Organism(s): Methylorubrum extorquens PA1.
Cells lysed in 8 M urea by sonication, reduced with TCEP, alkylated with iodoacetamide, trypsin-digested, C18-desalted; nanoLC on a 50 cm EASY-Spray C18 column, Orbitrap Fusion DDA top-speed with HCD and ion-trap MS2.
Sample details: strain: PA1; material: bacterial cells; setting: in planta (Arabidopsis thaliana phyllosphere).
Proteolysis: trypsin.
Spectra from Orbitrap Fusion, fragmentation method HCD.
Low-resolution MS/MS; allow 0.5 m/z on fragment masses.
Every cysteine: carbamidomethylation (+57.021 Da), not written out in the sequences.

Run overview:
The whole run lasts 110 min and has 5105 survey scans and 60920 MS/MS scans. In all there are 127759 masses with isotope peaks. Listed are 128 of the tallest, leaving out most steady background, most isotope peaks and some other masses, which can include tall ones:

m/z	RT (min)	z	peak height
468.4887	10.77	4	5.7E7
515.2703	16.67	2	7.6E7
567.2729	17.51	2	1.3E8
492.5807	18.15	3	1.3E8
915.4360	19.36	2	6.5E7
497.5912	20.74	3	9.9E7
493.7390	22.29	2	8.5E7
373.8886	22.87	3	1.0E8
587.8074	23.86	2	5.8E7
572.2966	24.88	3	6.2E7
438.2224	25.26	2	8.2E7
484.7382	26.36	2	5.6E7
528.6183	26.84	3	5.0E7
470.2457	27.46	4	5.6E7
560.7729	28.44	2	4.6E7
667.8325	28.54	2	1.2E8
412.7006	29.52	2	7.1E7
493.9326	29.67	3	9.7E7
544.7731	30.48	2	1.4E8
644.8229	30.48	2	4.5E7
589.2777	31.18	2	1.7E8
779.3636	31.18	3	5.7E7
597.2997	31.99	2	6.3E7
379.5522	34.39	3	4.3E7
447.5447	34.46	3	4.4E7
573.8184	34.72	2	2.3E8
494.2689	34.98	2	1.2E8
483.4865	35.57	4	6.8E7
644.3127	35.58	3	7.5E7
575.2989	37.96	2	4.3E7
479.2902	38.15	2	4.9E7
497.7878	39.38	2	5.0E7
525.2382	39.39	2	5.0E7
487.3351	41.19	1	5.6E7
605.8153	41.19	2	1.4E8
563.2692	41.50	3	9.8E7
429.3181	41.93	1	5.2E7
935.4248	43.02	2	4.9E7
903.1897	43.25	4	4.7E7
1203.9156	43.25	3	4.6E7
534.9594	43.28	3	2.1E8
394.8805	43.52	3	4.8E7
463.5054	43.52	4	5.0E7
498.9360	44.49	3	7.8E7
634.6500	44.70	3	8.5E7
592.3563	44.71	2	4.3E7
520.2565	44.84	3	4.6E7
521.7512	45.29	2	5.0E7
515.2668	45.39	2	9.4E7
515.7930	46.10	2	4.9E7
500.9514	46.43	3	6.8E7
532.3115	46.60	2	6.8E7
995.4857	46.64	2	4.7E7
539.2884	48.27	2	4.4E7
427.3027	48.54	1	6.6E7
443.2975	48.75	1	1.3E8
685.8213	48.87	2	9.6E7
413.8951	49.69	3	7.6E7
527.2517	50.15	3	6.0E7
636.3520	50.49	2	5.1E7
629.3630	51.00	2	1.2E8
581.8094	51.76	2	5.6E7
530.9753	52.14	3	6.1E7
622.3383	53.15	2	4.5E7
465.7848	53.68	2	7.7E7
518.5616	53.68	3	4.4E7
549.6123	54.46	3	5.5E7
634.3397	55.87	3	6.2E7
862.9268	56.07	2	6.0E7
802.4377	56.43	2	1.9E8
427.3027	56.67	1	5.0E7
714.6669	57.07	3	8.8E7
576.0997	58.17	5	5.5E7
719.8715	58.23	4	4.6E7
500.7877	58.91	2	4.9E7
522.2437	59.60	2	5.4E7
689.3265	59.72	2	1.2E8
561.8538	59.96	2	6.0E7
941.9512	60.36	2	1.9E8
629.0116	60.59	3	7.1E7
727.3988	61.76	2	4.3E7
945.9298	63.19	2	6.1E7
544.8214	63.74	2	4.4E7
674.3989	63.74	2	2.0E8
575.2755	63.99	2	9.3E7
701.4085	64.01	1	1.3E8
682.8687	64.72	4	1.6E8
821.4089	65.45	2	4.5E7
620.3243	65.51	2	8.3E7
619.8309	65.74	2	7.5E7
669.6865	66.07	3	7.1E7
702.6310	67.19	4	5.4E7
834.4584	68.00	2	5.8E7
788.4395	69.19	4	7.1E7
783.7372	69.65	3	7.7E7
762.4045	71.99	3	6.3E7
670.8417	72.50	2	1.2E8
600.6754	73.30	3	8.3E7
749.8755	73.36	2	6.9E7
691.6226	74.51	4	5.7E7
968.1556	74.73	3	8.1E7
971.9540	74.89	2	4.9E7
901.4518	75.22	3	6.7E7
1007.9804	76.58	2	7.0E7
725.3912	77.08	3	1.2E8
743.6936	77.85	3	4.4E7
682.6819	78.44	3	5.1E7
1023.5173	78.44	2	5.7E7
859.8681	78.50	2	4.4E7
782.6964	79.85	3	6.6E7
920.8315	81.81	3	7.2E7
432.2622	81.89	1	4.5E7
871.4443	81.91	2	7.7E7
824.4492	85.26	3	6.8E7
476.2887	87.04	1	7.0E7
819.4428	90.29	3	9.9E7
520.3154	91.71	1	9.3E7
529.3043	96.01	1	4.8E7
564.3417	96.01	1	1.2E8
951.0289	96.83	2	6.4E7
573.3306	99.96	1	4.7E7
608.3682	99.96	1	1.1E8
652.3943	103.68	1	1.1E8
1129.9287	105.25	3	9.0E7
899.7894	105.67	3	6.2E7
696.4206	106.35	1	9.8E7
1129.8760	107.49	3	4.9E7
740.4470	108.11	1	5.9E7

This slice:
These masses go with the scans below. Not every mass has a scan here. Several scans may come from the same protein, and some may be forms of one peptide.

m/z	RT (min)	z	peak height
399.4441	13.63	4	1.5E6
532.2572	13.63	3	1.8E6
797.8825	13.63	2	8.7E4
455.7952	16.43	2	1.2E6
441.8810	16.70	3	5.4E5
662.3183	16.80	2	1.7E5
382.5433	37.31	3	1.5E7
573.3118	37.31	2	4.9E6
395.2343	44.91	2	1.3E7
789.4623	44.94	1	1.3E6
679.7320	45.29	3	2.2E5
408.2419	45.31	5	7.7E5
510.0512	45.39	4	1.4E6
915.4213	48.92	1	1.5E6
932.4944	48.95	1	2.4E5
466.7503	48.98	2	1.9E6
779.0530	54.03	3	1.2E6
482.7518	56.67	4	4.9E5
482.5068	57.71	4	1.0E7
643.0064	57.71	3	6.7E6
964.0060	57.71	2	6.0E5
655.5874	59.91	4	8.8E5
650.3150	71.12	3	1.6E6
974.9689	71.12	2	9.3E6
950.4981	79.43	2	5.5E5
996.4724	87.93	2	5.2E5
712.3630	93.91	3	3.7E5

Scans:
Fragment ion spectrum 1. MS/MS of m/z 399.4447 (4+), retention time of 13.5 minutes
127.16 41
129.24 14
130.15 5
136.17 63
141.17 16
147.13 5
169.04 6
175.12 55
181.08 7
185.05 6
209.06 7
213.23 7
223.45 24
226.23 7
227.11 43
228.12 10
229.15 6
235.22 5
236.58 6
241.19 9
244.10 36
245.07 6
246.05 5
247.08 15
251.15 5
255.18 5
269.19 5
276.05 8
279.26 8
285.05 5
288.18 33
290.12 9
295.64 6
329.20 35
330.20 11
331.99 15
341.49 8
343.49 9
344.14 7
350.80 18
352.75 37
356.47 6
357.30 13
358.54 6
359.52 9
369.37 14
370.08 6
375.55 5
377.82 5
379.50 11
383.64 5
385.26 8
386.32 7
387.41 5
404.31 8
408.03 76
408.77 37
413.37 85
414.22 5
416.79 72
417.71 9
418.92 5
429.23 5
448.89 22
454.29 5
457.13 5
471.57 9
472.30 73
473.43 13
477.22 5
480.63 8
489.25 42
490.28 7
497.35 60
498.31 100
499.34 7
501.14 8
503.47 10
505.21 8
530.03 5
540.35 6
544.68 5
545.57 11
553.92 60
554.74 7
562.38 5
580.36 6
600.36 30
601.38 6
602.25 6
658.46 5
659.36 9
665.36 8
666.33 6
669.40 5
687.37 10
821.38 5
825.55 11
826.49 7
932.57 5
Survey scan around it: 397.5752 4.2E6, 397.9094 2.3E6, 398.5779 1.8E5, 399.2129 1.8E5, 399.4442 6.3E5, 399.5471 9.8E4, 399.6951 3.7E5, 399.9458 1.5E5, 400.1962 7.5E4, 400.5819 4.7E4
Fragment annotation:
175.12  y1
290.12  y2
288.18  y4²⁺
352.75  y5²⁺
416.79  y6²⁺
498.31  y7²⁺
562.38  y8²⁺
503.47  y11³⁺
244.10  b2
357.30  b3
472.30  b4
600.36  b5
687.37  y5-NH3
454.29  b4-H2O
329.20  a3
136.17  immonium Y
473.43  b4+i
601.38  b5+i
Potential peptides:
* SRIDQYQEERDR - high, 99%
Protein: Cyclic nucleotide-binding domain-containing protein (eshA, A0A1P8QJB3, Methylorubrum extorquens)

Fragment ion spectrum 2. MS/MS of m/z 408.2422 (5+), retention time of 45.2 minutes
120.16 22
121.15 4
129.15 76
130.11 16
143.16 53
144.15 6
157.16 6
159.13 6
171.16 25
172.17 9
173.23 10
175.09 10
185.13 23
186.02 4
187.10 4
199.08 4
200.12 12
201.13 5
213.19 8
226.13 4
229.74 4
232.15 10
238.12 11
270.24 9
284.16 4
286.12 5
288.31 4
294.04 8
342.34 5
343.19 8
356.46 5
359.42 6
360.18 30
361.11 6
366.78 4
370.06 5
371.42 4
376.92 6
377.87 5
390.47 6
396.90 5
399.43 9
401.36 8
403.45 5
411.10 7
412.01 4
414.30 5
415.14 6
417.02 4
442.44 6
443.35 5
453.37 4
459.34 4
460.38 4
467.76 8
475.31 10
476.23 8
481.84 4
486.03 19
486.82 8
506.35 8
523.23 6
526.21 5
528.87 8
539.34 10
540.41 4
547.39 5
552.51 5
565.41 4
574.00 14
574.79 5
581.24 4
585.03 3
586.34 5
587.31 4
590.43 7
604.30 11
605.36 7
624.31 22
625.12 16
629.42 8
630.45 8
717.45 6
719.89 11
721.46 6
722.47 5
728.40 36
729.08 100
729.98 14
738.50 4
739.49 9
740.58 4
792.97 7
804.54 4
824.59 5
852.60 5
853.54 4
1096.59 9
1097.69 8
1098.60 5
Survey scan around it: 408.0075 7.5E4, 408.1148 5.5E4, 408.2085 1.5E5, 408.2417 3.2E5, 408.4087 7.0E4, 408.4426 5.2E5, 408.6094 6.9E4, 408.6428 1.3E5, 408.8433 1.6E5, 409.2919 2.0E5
Fragment annotation:
175.09  y1
232.15  y2
360.18  y3
475.31  y4
238.12  y4²⁺
604.30  y5
804.54  y7
728.40  y13²⁺
486.03  y13³⁺
528.87  y14³⁺
171.16  b2
270.24  b3
157.16  y1-H2O
343.19  y3-NH3
586.34  y5-H2O
565.41  b6-NH3
143.16  a2
719.89  y13-NH3²⁺ or y13-H2O²⁺
361.11  y3+i
Potential peptides:
* AVVLAKPGRIDLSLEDKGR - high, 99%
Protein: Cyclic nucleotide-binding domain-containing protein (eshA, A0A1P8QJB3, Methylorubrum extorquens)

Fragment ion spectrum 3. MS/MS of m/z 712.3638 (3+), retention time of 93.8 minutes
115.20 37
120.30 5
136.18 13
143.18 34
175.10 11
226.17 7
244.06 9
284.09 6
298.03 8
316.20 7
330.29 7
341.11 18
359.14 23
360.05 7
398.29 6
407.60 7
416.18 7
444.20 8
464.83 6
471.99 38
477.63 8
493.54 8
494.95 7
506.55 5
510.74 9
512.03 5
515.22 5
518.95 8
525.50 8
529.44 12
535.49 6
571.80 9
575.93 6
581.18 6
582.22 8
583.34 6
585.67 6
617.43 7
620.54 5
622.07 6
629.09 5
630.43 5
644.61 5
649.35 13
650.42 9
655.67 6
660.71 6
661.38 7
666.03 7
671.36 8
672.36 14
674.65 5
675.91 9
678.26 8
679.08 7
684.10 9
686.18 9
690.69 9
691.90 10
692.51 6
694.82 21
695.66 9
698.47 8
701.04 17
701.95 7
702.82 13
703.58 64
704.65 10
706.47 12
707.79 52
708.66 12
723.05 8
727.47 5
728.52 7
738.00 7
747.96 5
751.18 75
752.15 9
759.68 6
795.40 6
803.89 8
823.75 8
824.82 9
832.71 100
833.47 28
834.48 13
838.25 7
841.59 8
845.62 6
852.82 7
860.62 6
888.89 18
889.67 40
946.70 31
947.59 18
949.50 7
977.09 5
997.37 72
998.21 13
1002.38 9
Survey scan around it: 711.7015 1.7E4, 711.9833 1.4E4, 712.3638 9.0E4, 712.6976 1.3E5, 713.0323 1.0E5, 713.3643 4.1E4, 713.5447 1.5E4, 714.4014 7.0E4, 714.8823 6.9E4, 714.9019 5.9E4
Fragment annotation:
175.10  y1
416.18  y3
529.44  y8²⁺
707.79  y11²⁺
751.18  y12²⁺
832.71  y13²⁺
888.89  y14²⁺
946.70  y15²⁺
997.37  y16²⁺
143.18  b1
244.06  b2
359.14  b3
341.11  b3-H2O
115.20  a1
471.99  b4 or y11³⁺
706.47  precursor-H2O³⁺
360.05  b3+i
Potential peptides:
* [+43.0058]-VTDLYSNEIDQLREQIR - fairly high, 90%
Protein: Cyclic nucleotide-binding domain-containing protein (eshA, A0A1P8QJB3, Methylorubrum extorquens)

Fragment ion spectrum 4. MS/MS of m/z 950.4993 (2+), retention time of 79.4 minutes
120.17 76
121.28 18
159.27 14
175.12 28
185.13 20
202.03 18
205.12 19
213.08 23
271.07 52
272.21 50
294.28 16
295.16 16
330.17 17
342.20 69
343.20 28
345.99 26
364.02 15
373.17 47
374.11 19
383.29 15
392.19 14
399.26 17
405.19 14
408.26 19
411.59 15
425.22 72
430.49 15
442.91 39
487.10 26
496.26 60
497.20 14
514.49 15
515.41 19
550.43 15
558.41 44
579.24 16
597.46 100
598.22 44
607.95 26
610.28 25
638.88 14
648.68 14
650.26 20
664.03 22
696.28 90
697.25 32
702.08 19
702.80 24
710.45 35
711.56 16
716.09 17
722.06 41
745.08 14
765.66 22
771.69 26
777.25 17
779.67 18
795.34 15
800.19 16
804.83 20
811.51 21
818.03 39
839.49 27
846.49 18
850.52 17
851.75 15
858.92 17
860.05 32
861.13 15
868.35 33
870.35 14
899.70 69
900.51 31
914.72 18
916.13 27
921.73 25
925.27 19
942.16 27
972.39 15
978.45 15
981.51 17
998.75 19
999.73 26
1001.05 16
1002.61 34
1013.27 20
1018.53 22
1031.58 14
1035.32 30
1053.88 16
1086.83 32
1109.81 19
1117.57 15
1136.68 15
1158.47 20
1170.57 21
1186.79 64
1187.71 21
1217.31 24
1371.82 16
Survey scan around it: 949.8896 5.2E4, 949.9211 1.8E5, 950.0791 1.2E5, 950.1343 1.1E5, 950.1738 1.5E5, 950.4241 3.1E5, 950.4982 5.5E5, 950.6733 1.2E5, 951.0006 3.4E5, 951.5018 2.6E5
Fragment annotation:
175.12  y1
373.17  y3
487.10  y4
558.41  y5
899.70  y8
998.75  y9
1186.79  y11
271.07  b2
342.20  b3
981.51  y9-NH3
425.22  b4-H2O
496.26  b5-H2O
597.46  b6-H2O
696.28  b7-H2O
697.25  b7-H2O+i
900.51  y8+i
1187.71  y11+i
Potential peptides:
* [+43.0058]-NLATATVTSVQNVANTPR - fairly high, 90%
Protein: Cyclic nucleotide-binding domain-containing protein (eshA, A0A1P8QJB3, Methylorubrum extorquens)

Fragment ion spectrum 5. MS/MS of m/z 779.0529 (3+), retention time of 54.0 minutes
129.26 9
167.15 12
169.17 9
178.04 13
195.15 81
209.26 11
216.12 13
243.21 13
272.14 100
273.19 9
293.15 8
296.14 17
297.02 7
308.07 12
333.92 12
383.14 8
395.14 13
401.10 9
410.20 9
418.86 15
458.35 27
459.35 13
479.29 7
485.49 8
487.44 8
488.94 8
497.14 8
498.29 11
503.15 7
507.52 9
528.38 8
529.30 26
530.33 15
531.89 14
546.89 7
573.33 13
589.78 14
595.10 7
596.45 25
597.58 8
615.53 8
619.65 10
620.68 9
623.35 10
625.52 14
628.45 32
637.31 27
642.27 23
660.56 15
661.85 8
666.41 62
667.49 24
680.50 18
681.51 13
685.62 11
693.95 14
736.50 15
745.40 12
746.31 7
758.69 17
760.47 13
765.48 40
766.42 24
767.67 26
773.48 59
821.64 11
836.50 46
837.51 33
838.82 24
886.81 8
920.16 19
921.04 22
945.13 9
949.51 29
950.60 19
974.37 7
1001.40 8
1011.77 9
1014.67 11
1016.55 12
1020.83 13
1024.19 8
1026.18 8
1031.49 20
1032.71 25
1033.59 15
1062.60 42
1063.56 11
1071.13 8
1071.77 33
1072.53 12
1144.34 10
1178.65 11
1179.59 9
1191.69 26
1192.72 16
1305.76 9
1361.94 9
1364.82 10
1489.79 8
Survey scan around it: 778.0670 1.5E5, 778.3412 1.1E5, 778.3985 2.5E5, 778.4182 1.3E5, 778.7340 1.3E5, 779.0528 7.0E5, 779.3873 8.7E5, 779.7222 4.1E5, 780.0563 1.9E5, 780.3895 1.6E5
Fragment annotation:
272.14  y2
458.35  y4
529.30  y5
666.41  y6
333.92  y6²⁺
765.48  y7
836.50  y8
418.86  y8²⁺
949.51  y9
1062.60  y10
531.89  y10²⁺
1191.69  y11
596.45  y11²⁺
1361.94  y13
1489.79  y14
745.40  y14²⁺
838.82  y16²⁺
920.16  y17²⁺
1020.83  y19²⁺
1071.13  y20²⁺
195.15  b2
296.14  b3
410.20  b4
497.14  b5
974.37  b9
1031.49  b10
637.31  b12²⁺
693.95  b13²⁺
1032.71  b20²⁺
479.29  b5-H2O
628.45  b12-H2O²⁺
167.15  a2
773.48  precursor-H2O³⁺
667.49  y6+i
766.42  y7+i
950.60  y9+i
1063.56  y10+i
1192.72  y11+i
Potential peptides:
* GHTNSYGEQGIELLAVHAGEPR - high, 99%
Protein: Cyclic nucleotide-binding domain-containing protein (eshA, A0A1P8QJB3, Methylorubrum extorquens)

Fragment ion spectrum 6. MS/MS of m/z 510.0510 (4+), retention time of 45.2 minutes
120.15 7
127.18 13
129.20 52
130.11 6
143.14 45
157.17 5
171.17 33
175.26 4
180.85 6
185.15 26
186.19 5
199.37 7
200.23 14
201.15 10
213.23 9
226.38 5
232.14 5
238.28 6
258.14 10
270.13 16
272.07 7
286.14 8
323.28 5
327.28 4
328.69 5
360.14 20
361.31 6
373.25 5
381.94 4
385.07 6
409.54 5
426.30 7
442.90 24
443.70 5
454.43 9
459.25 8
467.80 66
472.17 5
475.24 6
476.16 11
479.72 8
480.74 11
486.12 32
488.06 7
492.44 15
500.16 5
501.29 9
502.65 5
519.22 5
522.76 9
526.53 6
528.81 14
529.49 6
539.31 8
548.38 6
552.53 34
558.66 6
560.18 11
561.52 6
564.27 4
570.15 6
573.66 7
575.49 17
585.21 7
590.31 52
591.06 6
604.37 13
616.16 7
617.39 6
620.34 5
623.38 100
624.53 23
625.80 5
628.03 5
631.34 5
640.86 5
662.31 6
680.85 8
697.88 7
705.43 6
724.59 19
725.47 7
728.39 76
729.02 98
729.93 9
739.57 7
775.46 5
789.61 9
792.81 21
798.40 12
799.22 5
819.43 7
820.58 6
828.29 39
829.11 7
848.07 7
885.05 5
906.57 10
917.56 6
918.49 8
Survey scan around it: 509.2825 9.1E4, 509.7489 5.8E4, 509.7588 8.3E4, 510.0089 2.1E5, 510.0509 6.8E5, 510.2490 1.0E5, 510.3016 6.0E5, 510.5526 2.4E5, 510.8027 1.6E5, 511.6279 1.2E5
The same neutral mass as scan 2, at another charge and at about the same time. Shared peaks include scan 2's y1, y2, y3, y4, y5, y13²⁺, y13³⁺ and y14³⁺.
Fragment annotation:
175.26  y1
232.14  y2
360.14  y3
475.24  y4
604.37  y5
917.56  y8
459.25  y8²⁺
728.39  y13²⁺
486.12  y13³⁺
792.81  y14²⁺
528.81  y14³⁺
828.29  y15²⁺
590.31  y16³⁺
623.38  y17³⁺
171.17  b2
270.13  b3
454.43  b5
143.14  a2
361.31  y3+i
Potential peptides:
* AVVLAKPGRIDLSLEDKGR - high, 99%
Protein: Cyclic nucleotide-binding domain-containing protein (eshA, A0A1P8QJB3, Methylorubrum extorquens)

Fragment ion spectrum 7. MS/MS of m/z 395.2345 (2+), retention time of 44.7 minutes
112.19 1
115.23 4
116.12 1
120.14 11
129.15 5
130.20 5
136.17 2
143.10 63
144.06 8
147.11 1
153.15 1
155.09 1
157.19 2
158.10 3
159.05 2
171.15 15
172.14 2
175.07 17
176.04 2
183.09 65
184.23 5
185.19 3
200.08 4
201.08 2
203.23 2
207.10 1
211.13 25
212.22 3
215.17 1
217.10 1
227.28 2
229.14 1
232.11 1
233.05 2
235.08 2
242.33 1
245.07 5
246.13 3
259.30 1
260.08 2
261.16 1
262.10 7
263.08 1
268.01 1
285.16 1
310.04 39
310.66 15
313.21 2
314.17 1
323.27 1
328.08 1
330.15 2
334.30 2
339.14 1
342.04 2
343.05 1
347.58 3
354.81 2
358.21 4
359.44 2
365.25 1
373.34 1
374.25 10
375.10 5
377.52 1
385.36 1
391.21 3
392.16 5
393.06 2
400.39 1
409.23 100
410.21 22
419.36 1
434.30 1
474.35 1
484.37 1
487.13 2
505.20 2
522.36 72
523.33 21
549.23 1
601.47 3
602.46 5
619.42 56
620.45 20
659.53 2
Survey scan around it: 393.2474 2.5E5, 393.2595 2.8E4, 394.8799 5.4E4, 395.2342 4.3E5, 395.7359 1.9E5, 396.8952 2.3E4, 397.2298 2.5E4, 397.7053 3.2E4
Fragment annotation:
175.07  y1
262.10  y2
409.23  y3
522.36  y4
619.42  y5
310.04  y5²⁺
171.15  b2
158.10  y1-NH3
245.07  y2-NH3
391.21  y3-H2O
392.16  y3-NH3
505.20  y4-NH3
143.10  a2
120.14  immonium F
410.21  y3+i
523.33  y4+i
620.45  y5+i
Potential peptides:
* AVPLFSR - high, 99%
Protein: Cyclic nucleotide-binding domain-containing protein (eshA, A0A1P8QJB3, Methylorubrum extorquens)

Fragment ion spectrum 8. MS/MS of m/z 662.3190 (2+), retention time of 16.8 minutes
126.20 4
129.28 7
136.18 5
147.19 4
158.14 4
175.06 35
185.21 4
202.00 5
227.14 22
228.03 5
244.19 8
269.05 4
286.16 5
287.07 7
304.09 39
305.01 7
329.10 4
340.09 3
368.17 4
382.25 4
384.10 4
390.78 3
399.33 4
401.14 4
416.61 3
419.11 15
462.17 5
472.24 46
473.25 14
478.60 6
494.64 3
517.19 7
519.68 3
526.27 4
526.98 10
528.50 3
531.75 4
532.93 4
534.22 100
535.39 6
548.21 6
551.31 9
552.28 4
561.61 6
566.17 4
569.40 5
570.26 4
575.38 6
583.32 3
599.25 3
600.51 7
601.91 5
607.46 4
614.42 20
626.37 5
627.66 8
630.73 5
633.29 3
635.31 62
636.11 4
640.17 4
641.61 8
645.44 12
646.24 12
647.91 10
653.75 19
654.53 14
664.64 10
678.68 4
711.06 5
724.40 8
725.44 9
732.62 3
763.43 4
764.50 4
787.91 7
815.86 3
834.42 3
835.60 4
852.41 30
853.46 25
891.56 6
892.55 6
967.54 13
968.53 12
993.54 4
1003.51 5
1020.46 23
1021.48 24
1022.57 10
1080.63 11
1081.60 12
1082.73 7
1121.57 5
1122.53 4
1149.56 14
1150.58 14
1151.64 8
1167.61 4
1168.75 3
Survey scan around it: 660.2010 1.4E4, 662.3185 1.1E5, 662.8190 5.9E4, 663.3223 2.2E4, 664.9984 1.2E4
Compared with scan 1, this peptide measures about 271.13 Da lighter. Recurring here: scan 1's b2, b4 and y1.
Fragment annotation:
175.06  y1
304.09  y2
724.40  y5
852.41  y6
967.54  y7
1080.63  y8
244.19  b2
472.24  b4
763.43  b6
891.56  b7
1020.46  b8
1149.56  b9
158.14  y1-NH3
286.16  y2-H2O
834.42  y6-H2O
227.14  b2-NH3
340.09  b3-NH3
583.32  b5-NH3
1003.51  b8-NH3
136.18  immonium Y
473.25  b4+i
Potential peptides:
* SRIDQYQEER - high, 99%
Protein: Cyclic nucleotide-binding domain-containing protein (eshA, A0A1P8QJB3, Methylorubrum extorquens)

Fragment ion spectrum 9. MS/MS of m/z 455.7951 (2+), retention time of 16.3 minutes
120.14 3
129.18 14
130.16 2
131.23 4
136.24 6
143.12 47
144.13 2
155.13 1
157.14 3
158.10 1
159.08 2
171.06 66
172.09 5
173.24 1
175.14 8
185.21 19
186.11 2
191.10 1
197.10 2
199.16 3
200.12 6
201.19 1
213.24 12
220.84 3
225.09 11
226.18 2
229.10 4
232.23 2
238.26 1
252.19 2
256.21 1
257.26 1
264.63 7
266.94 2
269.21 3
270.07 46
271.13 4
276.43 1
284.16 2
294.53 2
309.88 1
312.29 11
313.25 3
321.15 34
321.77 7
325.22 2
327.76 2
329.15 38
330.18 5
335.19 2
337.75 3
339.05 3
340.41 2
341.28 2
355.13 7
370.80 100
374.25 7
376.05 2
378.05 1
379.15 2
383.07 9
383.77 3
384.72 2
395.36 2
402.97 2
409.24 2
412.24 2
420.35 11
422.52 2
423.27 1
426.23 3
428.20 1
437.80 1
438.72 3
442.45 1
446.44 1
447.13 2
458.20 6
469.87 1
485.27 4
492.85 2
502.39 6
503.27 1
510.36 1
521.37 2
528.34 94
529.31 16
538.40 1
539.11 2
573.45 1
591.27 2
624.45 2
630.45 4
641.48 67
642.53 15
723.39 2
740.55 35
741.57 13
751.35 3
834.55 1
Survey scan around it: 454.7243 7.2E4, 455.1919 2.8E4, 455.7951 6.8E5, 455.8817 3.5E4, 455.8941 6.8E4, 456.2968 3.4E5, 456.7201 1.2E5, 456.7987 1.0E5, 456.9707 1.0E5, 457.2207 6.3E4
Relative to scan 2, this peptide measures about 1126.60 Da lighter. The peaks in common include that scan's b2, b3 and y1.
Fragment annotation:
175.14  y1
329.15  y3
528.34  y5
641.48  y6
321.15  y6²⁺
740.55  y7
370.80  y7²⁺
420.35  y8²⁺
171.06  b2
270.07  b3
383.07  b4
157.14  y1-H2O
624.45  y6-NH3
723.39  y7-NH3
143.12  a2
529.31  y5+i
642.53  y6+i
741.57  y7+i
Potential peptides:
* AVVLAKPGR - high, 99%
Protein: Cyclic nucleotide-binding domain-containing protein (eshA, A0A1P8QJB3, Methylorubrum extorquens)

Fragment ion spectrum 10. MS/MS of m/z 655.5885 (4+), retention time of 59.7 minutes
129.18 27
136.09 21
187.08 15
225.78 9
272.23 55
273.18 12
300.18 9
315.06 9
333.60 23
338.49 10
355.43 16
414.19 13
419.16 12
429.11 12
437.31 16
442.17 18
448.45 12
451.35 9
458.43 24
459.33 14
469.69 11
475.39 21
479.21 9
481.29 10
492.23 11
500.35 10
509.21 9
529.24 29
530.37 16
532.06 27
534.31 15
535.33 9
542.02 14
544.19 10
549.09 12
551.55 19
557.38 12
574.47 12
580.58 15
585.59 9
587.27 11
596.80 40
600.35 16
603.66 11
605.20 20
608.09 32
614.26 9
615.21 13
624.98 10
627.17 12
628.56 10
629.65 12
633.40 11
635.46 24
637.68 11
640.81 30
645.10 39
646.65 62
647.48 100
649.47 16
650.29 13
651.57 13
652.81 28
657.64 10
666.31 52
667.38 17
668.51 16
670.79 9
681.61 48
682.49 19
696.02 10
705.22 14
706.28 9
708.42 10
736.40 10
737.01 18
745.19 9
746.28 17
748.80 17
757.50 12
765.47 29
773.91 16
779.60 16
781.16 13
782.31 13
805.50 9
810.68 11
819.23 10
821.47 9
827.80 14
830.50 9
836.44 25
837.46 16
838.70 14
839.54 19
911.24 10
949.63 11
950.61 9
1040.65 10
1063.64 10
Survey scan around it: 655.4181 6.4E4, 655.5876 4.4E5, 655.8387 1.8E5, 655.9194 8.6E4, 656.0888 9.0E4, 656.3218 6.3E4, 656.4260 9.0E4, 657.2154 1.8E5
Relative to scan 5, the neutral mass is about 284.19 Da heavier. Shared peaks include scan 5's y2, y5, y6, y7, y8 and y9. Moved by the same mass, divided by the ion's charge: that scan's b2 to 479.21 (b4 here), b12²⁺ to 779.60 (b14²⁺ here).
Fragment annotation:
272.23  y2
529.24  y5
666.31  y6
765.47  y7
836.44  y8
949.63  y9
681.61  y13²⁺
479.21  b4
779.60  b14²⁺
136.09  immonium Y
667.38  y6+i
837.46  y8+i
Potential peptides:
* [+43.0058]-LKGHTNSYGEQGIELLAVHAGEPR - medium, 80%
Protein: Cyclic nucleotide-binding domain-containing protein (eshA, A0A1P8QJB3, Methylorubrum extorquens), if the peptide is right

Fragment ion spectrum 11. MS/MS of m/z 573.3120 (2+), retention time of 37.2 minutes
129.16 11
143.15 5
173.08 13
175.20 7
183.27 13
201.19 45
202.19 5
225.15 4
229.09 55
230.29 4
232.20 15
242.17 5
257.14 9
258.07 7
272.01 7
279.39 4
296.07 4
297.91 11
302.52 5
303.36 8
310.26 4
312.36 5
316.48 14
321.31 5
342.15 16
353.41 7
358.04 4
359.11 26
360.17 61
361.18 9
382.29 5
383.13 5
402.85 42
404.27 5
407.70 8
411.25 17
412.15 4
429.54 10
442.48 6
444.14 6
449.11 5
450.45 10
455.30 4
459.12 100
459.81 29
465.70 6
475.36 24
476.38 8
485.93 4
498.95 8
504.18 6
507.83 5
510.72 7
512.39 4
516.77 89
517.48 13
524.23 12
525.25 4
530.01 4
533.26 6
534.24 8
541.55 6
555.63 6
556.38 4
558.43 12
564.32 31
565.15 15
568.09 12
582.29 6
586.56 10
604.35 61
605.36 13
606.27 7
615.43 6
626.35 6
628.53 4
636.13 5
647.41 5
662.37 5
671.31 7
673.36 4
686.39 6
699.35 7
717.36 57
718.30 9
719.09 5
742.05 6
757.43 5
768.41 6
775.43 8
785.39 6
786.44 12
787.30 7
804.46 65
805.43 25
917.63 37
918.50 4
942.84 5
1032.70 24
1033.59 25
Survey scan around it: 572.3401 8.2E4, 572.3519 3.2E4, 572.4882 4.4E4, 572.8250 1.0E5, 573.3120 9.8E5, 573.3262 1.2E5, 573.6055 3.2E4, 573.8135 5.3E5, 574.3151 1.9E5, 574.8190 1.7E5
Relative to scan 2, the neutral mass is about 891.57 Da lighter. Recurring here: scan 2's y1, y2, y3, y4, y5 and y7.
Fragment annotation:
175.20  y1
232.20  y2
360.17  y3
475.36  y4
604.35  y5
717.36  y6
804.46  y7
402.85  y7²⁺
917.63  y8
459.12  y8²⁺
1032.70  y9
516.77  y9²⁺
229.09  b2
342.15  b3
671.31  b6
786.44  b7
699.35  y6-H2O
450.45  y8-H2O²⁺
411.25  b4-H2O
524.23  b5-H2O
768.41  b7-H2O
201.19  a2
564.32  precursor-H2O²⁺
361.18  y3+i
412.15  b4-H2O+i
476.38  y4+i
525.25  b5-H2O+i
605.36  y5+i
718.30  y6+i
787.30  b7+i
805.43  y7+i
918.50  y8+i
Potential peptides:
* IDLSLEDKGR - high, 99%
Protein: Cyclic nucleotide-binding domain-containing protein (eshA, A0A1P8QJB3, Methylorubrum extorquens)

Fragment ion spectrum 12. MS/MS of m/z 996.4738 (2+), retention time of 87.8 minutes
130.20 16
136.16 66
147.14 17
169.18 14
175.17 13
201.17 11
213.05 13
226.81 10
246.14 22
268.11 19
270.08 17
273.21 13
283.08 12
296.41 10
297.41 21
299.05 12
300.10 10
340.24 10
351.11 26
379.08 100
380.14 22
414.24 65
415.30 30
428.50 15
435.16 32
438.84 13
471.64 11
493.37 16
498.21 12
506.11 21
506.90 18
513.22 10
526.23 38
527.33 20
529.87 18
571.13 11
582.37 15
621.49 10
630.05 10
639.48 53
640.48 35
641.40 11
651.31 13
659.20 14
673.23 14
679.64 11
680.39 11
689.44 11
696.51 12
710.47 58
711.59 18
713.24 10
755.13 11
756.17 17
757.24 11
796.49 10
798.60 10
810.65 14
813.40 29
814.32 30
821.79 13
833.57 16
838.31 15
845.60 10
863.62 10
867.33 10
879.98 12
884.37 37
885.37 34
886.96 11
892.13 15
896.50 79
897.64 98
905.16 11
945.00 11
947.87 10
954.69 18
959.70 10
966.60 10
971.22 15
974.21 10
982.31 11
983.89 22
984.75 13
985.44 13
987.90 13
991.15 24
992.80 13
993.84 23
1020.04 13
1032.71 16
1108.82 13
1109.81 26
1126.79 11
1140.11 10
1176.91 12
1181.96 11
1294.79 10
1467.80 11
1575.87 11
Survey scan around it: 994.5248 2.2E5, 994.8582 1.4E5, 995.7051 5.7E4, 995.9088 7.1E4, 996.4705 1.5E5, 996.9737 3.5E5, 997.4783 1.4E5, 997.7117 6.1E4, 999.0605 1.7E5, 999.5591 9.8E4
Fragment annotation:
147.14  y1
246.14  y2
414.24  y4
582.37  y6
639.48  y7
710.47  y8
896.50  y10
1108.82  y12
1294.79  y14
379.08  b3
526.23  b4
813.40  b7
884.37  b8
130.20  y1-NH3
621.49  y7-H2O
351.11  a3
498.21  a4 or y11²⁺
136.16  immonium Y
380.14  b3+i
711.59  y8+i
Potential peptides:
* [+43.0058]-GDYFGDDALVGEAGPAPAVK - fairly high, 90%
Protein: Cyclic nucleotide-binding domain-containing protein (eshA, A0A1P8QJB3, Methylorubrum extorquens)

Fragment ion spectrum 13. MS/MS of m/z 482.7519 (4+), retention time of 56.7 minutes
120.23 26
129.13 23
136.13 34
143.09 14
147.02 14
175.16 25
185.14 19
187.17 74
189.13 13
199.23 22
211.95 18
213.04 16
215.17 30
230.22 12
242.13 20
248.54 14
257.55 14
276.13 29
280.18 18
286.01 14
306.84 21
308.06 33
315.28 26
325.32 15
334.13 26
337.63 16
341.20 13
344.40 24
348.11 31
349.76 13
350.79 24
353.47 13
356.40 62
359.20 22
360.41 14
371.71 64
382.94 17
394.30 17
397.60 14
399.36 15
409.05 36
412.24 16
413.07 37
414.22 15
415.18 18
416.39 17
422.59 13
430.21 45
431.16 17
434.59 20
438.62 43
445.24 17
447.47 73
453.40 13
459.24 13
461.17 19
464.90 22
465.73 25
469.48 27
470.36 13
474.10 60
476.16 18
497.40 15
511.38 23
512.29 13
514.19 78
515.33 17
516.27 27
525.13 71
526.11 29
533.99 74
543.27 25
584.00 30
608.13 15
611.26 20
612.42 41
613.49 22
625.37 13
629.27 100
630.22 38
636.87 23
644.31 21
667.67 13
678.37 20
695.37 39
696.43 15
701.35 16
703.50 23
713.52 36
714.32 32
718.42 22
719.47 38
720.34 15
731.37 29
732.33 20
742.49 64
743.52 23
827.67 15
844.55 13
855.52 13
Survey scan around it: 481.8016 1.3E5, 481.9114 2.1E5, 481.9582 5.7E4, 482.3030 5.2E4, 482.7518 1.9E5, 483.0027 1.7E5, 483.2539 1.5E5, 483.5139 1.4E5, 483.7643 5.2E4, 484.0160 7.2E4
Fragment annotation:
175.16  y1
276.13  y2
413.07  y3
514.19  y4
629.27  y5
742.49  y6
371.71  y6²⁺
855.52  y7
430.21  b3
731.37  b6
136.13  immonium Y
431.16  b3+i
515.33  y4+i
743.52  y6+i
Potential peptides:
* EYHLSTIQTILN[+0.9840]THTR - high, 98%
Protein: Cyclic nucleotide-binding domain-containing protein (eshA, A0A1P8QJB3, Methylorubrum extorquens)

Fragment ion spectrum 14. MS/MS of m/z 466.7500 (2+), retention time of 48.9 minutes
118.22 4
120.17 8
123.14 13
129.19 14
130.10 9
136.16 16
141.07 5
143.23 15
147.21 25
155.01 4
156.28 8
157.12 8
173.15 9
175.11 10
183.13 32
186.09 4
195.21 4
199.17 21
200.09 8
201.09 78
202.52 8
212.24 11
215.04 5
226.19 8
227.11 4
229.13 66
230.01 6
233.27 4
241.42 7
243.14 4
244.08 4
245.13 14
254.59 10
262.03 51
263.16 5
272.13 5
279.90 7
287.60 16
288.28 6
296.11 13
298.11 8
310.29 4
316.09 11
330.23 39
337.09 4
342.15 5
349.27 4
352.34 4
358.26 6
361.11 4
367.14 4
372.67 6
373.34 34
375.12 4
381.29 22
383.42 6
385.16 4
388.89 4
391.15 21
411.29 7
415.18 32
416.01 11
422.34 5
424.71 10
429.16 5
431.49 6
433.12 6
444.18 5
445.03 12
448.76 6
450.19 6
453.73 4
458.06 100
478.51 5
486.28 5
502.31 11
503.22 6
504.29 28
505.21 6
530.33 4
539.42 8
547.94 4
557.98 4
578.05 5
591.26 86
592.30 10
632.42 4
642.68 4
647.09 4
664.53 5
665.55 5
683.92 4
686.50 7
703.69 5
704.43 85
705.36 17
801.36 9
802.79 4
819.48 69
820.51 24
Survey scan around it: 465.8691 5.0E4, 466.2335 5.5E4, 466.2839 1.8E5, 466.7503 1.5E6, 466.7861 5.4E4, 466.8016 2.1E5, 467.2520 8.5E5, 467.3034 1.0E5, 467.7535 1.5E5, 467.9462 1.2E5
Compared with scan 11, this peptide measures about 213.12 Da lighter. The peaks in common include scan 11's b2 and b3. Shifted by that mass: scan 11's y3 to 147.21 (y1 here), y4 to 262.03 (y2 here), y5 to 391.15 (y3 here), y6 to 504.29 (y4 here), y7 to 591.26 (y5 here).
Fragment annotation:
147.21  y1
262.03  y2
391.15  y3
504.29  y4
591.26  y5
296.11  y5²⁺
704.43  y6
819.48  y7
229.13  b2
342.15  b3
429.16  b4
129.19  y1-H2O
245.13  y2-NH3
486.28  y4-H2O
411.29  b4-H2O
201.09  a2
458.06  precursor-H2O²⁺
505.21  y4+i
592.30  y5+i
705.36  y6+i
820.51  y7+i
Potential peptides:
* IDLSLEDK - high, 99%
Protein: Cyclic nucleotide-binding domain-containing protein (eshA, A0A1P8QJB3, Methylorubrum extorquens)

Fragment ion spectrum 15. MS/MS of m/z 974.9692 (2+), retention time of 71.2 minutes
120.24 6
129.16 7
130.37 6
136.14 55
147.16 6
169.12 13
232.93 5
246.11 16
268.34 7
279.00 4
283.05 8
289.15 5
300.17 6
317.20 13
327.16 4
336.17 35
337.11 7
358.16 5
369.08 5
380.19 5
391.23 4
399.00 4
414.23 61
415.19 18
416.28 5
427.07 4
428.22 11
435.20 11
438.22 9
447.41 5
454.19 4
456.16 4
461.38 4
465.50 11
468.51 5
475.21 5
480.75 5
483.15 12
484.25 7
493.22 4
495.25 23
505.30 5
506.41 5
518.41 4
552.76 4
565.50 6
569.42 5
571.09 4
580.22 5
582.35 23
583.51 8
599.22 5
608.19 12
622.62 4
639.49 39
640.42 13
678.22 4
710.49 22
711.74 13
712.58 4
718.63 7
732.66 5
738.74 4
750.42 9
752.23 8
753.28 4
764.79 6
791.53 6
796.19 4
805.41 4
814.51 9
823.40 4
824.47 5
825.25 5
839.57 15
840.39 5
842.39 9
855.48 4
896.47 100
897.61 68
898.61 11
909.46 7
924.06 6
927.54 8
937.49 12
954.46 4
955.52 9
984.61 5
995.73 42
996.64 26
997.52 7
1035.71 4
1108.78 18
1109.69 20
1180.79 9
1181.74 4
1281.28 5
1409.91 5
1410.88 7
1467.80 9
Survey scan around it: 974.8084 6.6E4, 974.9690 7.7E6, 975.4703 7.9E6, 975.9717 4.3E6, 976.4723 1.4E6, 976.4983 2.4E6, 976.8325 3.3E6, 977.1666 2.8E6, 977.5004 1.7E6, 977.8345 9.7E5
Relative to scan 12, the neutral mass is about 43.01 Da lighter. Recurring here: that scan's y1, y2, y4, y6, y7, y8, y10 and y12. Moved by the same mass: that scan's b3 to 336.17, b4 to 483.15.
Fragment annotation:
147.16  y1
246.11  y2
317.20  y3
414.23  y4
582.35  y6
639.49  y7
710.49  y8
839.57  y9
896.47  y10
995.73  y11
1108.78  y12
336.17  b3
483.15  b4
954.46  b9
129.16  y1-H2O
300.17  y3-NH3
752.23  b7-H2O
823.40  b8-H2O
937.49  y19-H2O²⁺ or b9-NH3
120.24  immonium F
136.14  immonium Y
415.19  y4+i
583.51  y6+i
640.42  y7+i
753.28  b7-H2O+i
840.39  y9+i
897.61  y10+i
996.64  y11+i
Potential peptides:
* GDYFGDDALVGEAGPAPAVK - high, 99%
Protein: Cyclic nucleotide-binding domain-containing protein (eshA, A0A1P8QJB3, Methylorubrum extorquens)

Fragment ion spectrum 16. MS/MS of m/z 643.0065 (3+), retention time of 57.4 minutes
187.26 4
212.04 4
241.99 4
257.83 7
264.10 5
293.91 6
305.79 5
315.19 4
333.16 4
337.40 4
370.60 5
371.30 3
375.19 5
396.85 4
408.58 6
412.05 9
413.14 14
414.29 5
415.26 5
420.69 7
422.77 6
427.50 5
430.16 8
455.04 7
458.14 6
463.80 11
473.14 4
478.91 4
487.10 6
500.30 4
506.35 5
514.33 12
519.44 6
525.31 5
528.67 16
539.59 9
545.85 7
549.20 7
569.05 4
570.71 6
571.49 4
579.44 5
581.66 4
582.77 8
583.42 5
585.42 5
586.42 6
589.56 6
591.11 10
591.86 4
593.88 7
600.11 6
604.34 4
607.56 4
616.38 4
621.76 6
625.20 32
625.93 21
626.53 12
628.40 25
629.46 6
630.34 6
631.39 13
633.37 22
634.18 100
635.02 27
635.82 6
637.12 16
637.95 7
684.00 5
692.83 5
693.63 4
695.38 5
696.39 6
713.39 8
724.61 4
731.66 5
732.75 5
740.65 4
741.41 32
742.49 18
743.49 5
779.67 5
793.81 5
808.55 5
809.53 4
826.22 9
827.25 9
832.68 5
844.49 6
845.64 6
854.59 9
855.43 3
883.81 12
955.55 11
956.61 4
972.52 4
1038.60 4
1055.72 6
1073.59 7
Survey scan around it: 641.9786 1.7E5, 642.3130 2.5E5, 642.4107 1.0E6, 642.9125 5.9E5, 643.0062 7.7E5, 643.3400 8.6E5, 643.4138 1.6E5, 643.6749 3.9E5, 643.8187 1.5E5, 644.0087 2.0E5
Fragment annotation:
514.33  y4
628.40  y5
741.41  y6
854.59  y7
955.55  y8
430.16  b3
844.49  b7
972.52  b8
1073.59  b9
713.39  b6-H2O
413.14  y3 or b3-NH3
637.12  precursor-H2O³⁺
629.46  y5+i
742.49  y6+i
855.43  y7+i
956.61  y8+i
Potential peptides:
* EYHLSTIQTILNTHTR - high, 99%
Protein: Cyclic nucleotide-binding domain-containing protein (eshA, A0A1P8QJB3, Methylorubrum extorquens)

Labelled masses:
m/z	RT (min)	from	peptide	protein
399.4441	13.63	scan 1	SRIDQYQEERDR	eshA
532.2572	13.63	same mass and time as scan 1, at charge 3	SRIDQYQEERDR	eshA
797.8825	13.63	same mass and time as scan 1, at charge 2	SRIDQYQEERDR	eshA
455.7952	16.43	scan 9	AVVLAKPGR	eshA
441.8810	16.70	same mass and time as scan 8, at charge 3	SRIDQYQEER	eshA
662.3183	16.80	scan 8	SRIDQYQEER	eshA
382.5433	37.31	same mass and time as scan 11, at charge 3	IDLSLEDKGR	eshA
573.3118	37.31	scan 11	IDLSLEDKGR	eshA
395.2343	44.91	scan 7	AVPLFSR	eshA
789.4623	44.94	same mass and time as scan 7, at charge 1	AVPLFSR	eshA
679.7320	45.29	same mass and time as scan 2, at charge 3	AVVLAKPGRIDLSLEDKGR	eshA
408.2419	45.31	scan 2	AVVLAKPGRIDLSLEDKGR	eshA
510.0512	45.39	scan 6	AVVLAKPGRIDLSLEDKGR	eshA
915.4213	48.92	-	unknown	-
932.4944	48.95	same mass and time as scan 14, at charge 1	IDLSLEDK	eshA
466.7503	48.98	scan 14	IDLSLEDK	eshA
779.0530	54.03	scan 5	GHTNSYGEQGIELLAVHAGEPR	eshA
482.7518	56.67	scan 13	EYHLSTIQTILN[+0.9840]THTR	eshA
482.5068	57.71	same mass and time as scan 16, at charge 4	EYHLSTIQTILNTHTR	eshA
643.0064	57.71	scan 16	EYHLSTIQTILNTHTR	eshA
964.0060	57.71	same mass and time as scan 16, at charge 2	EYHLSTIQTILNTHTR	eshA
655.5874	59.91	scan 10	[+43.0058]-LKGHTNSYGEQGIELLAVHAGEPR (uncertain)	eshA, if the peptide is right
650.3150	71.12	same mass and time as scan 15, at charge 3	GDYFGDDALVGEAGPAPAVK	eshA
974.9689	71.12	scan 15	GDYFGDDALVGEAGPAPAVK	eshA
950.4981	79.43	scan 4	[+43.0058]-NLATATVTSVQNVANTPR	eshA
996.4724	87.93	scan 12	[+43.0058]-GDYFGDDALVGEAGPAPAVK	eshA
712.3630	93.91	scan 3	[+43.0058]-VTDLYSNEIDQLREQIR	eshA

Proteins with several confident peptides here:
- Scans 1, 2, 3, 4, 5, 6, 7, 8, 9, 11, 12, 13, 14, 15 and 16: 12 peptides of Cyclic nucleotide-binding domain-containing protein (eshA, A0A1P8QJB3, Methylorubrum extorquens). These scans cover residues 15-32, 54-72, 81-87, 149-168, 190-201, 204-225 and 239-271 of its 463 residues. Scan 10 may belong here too.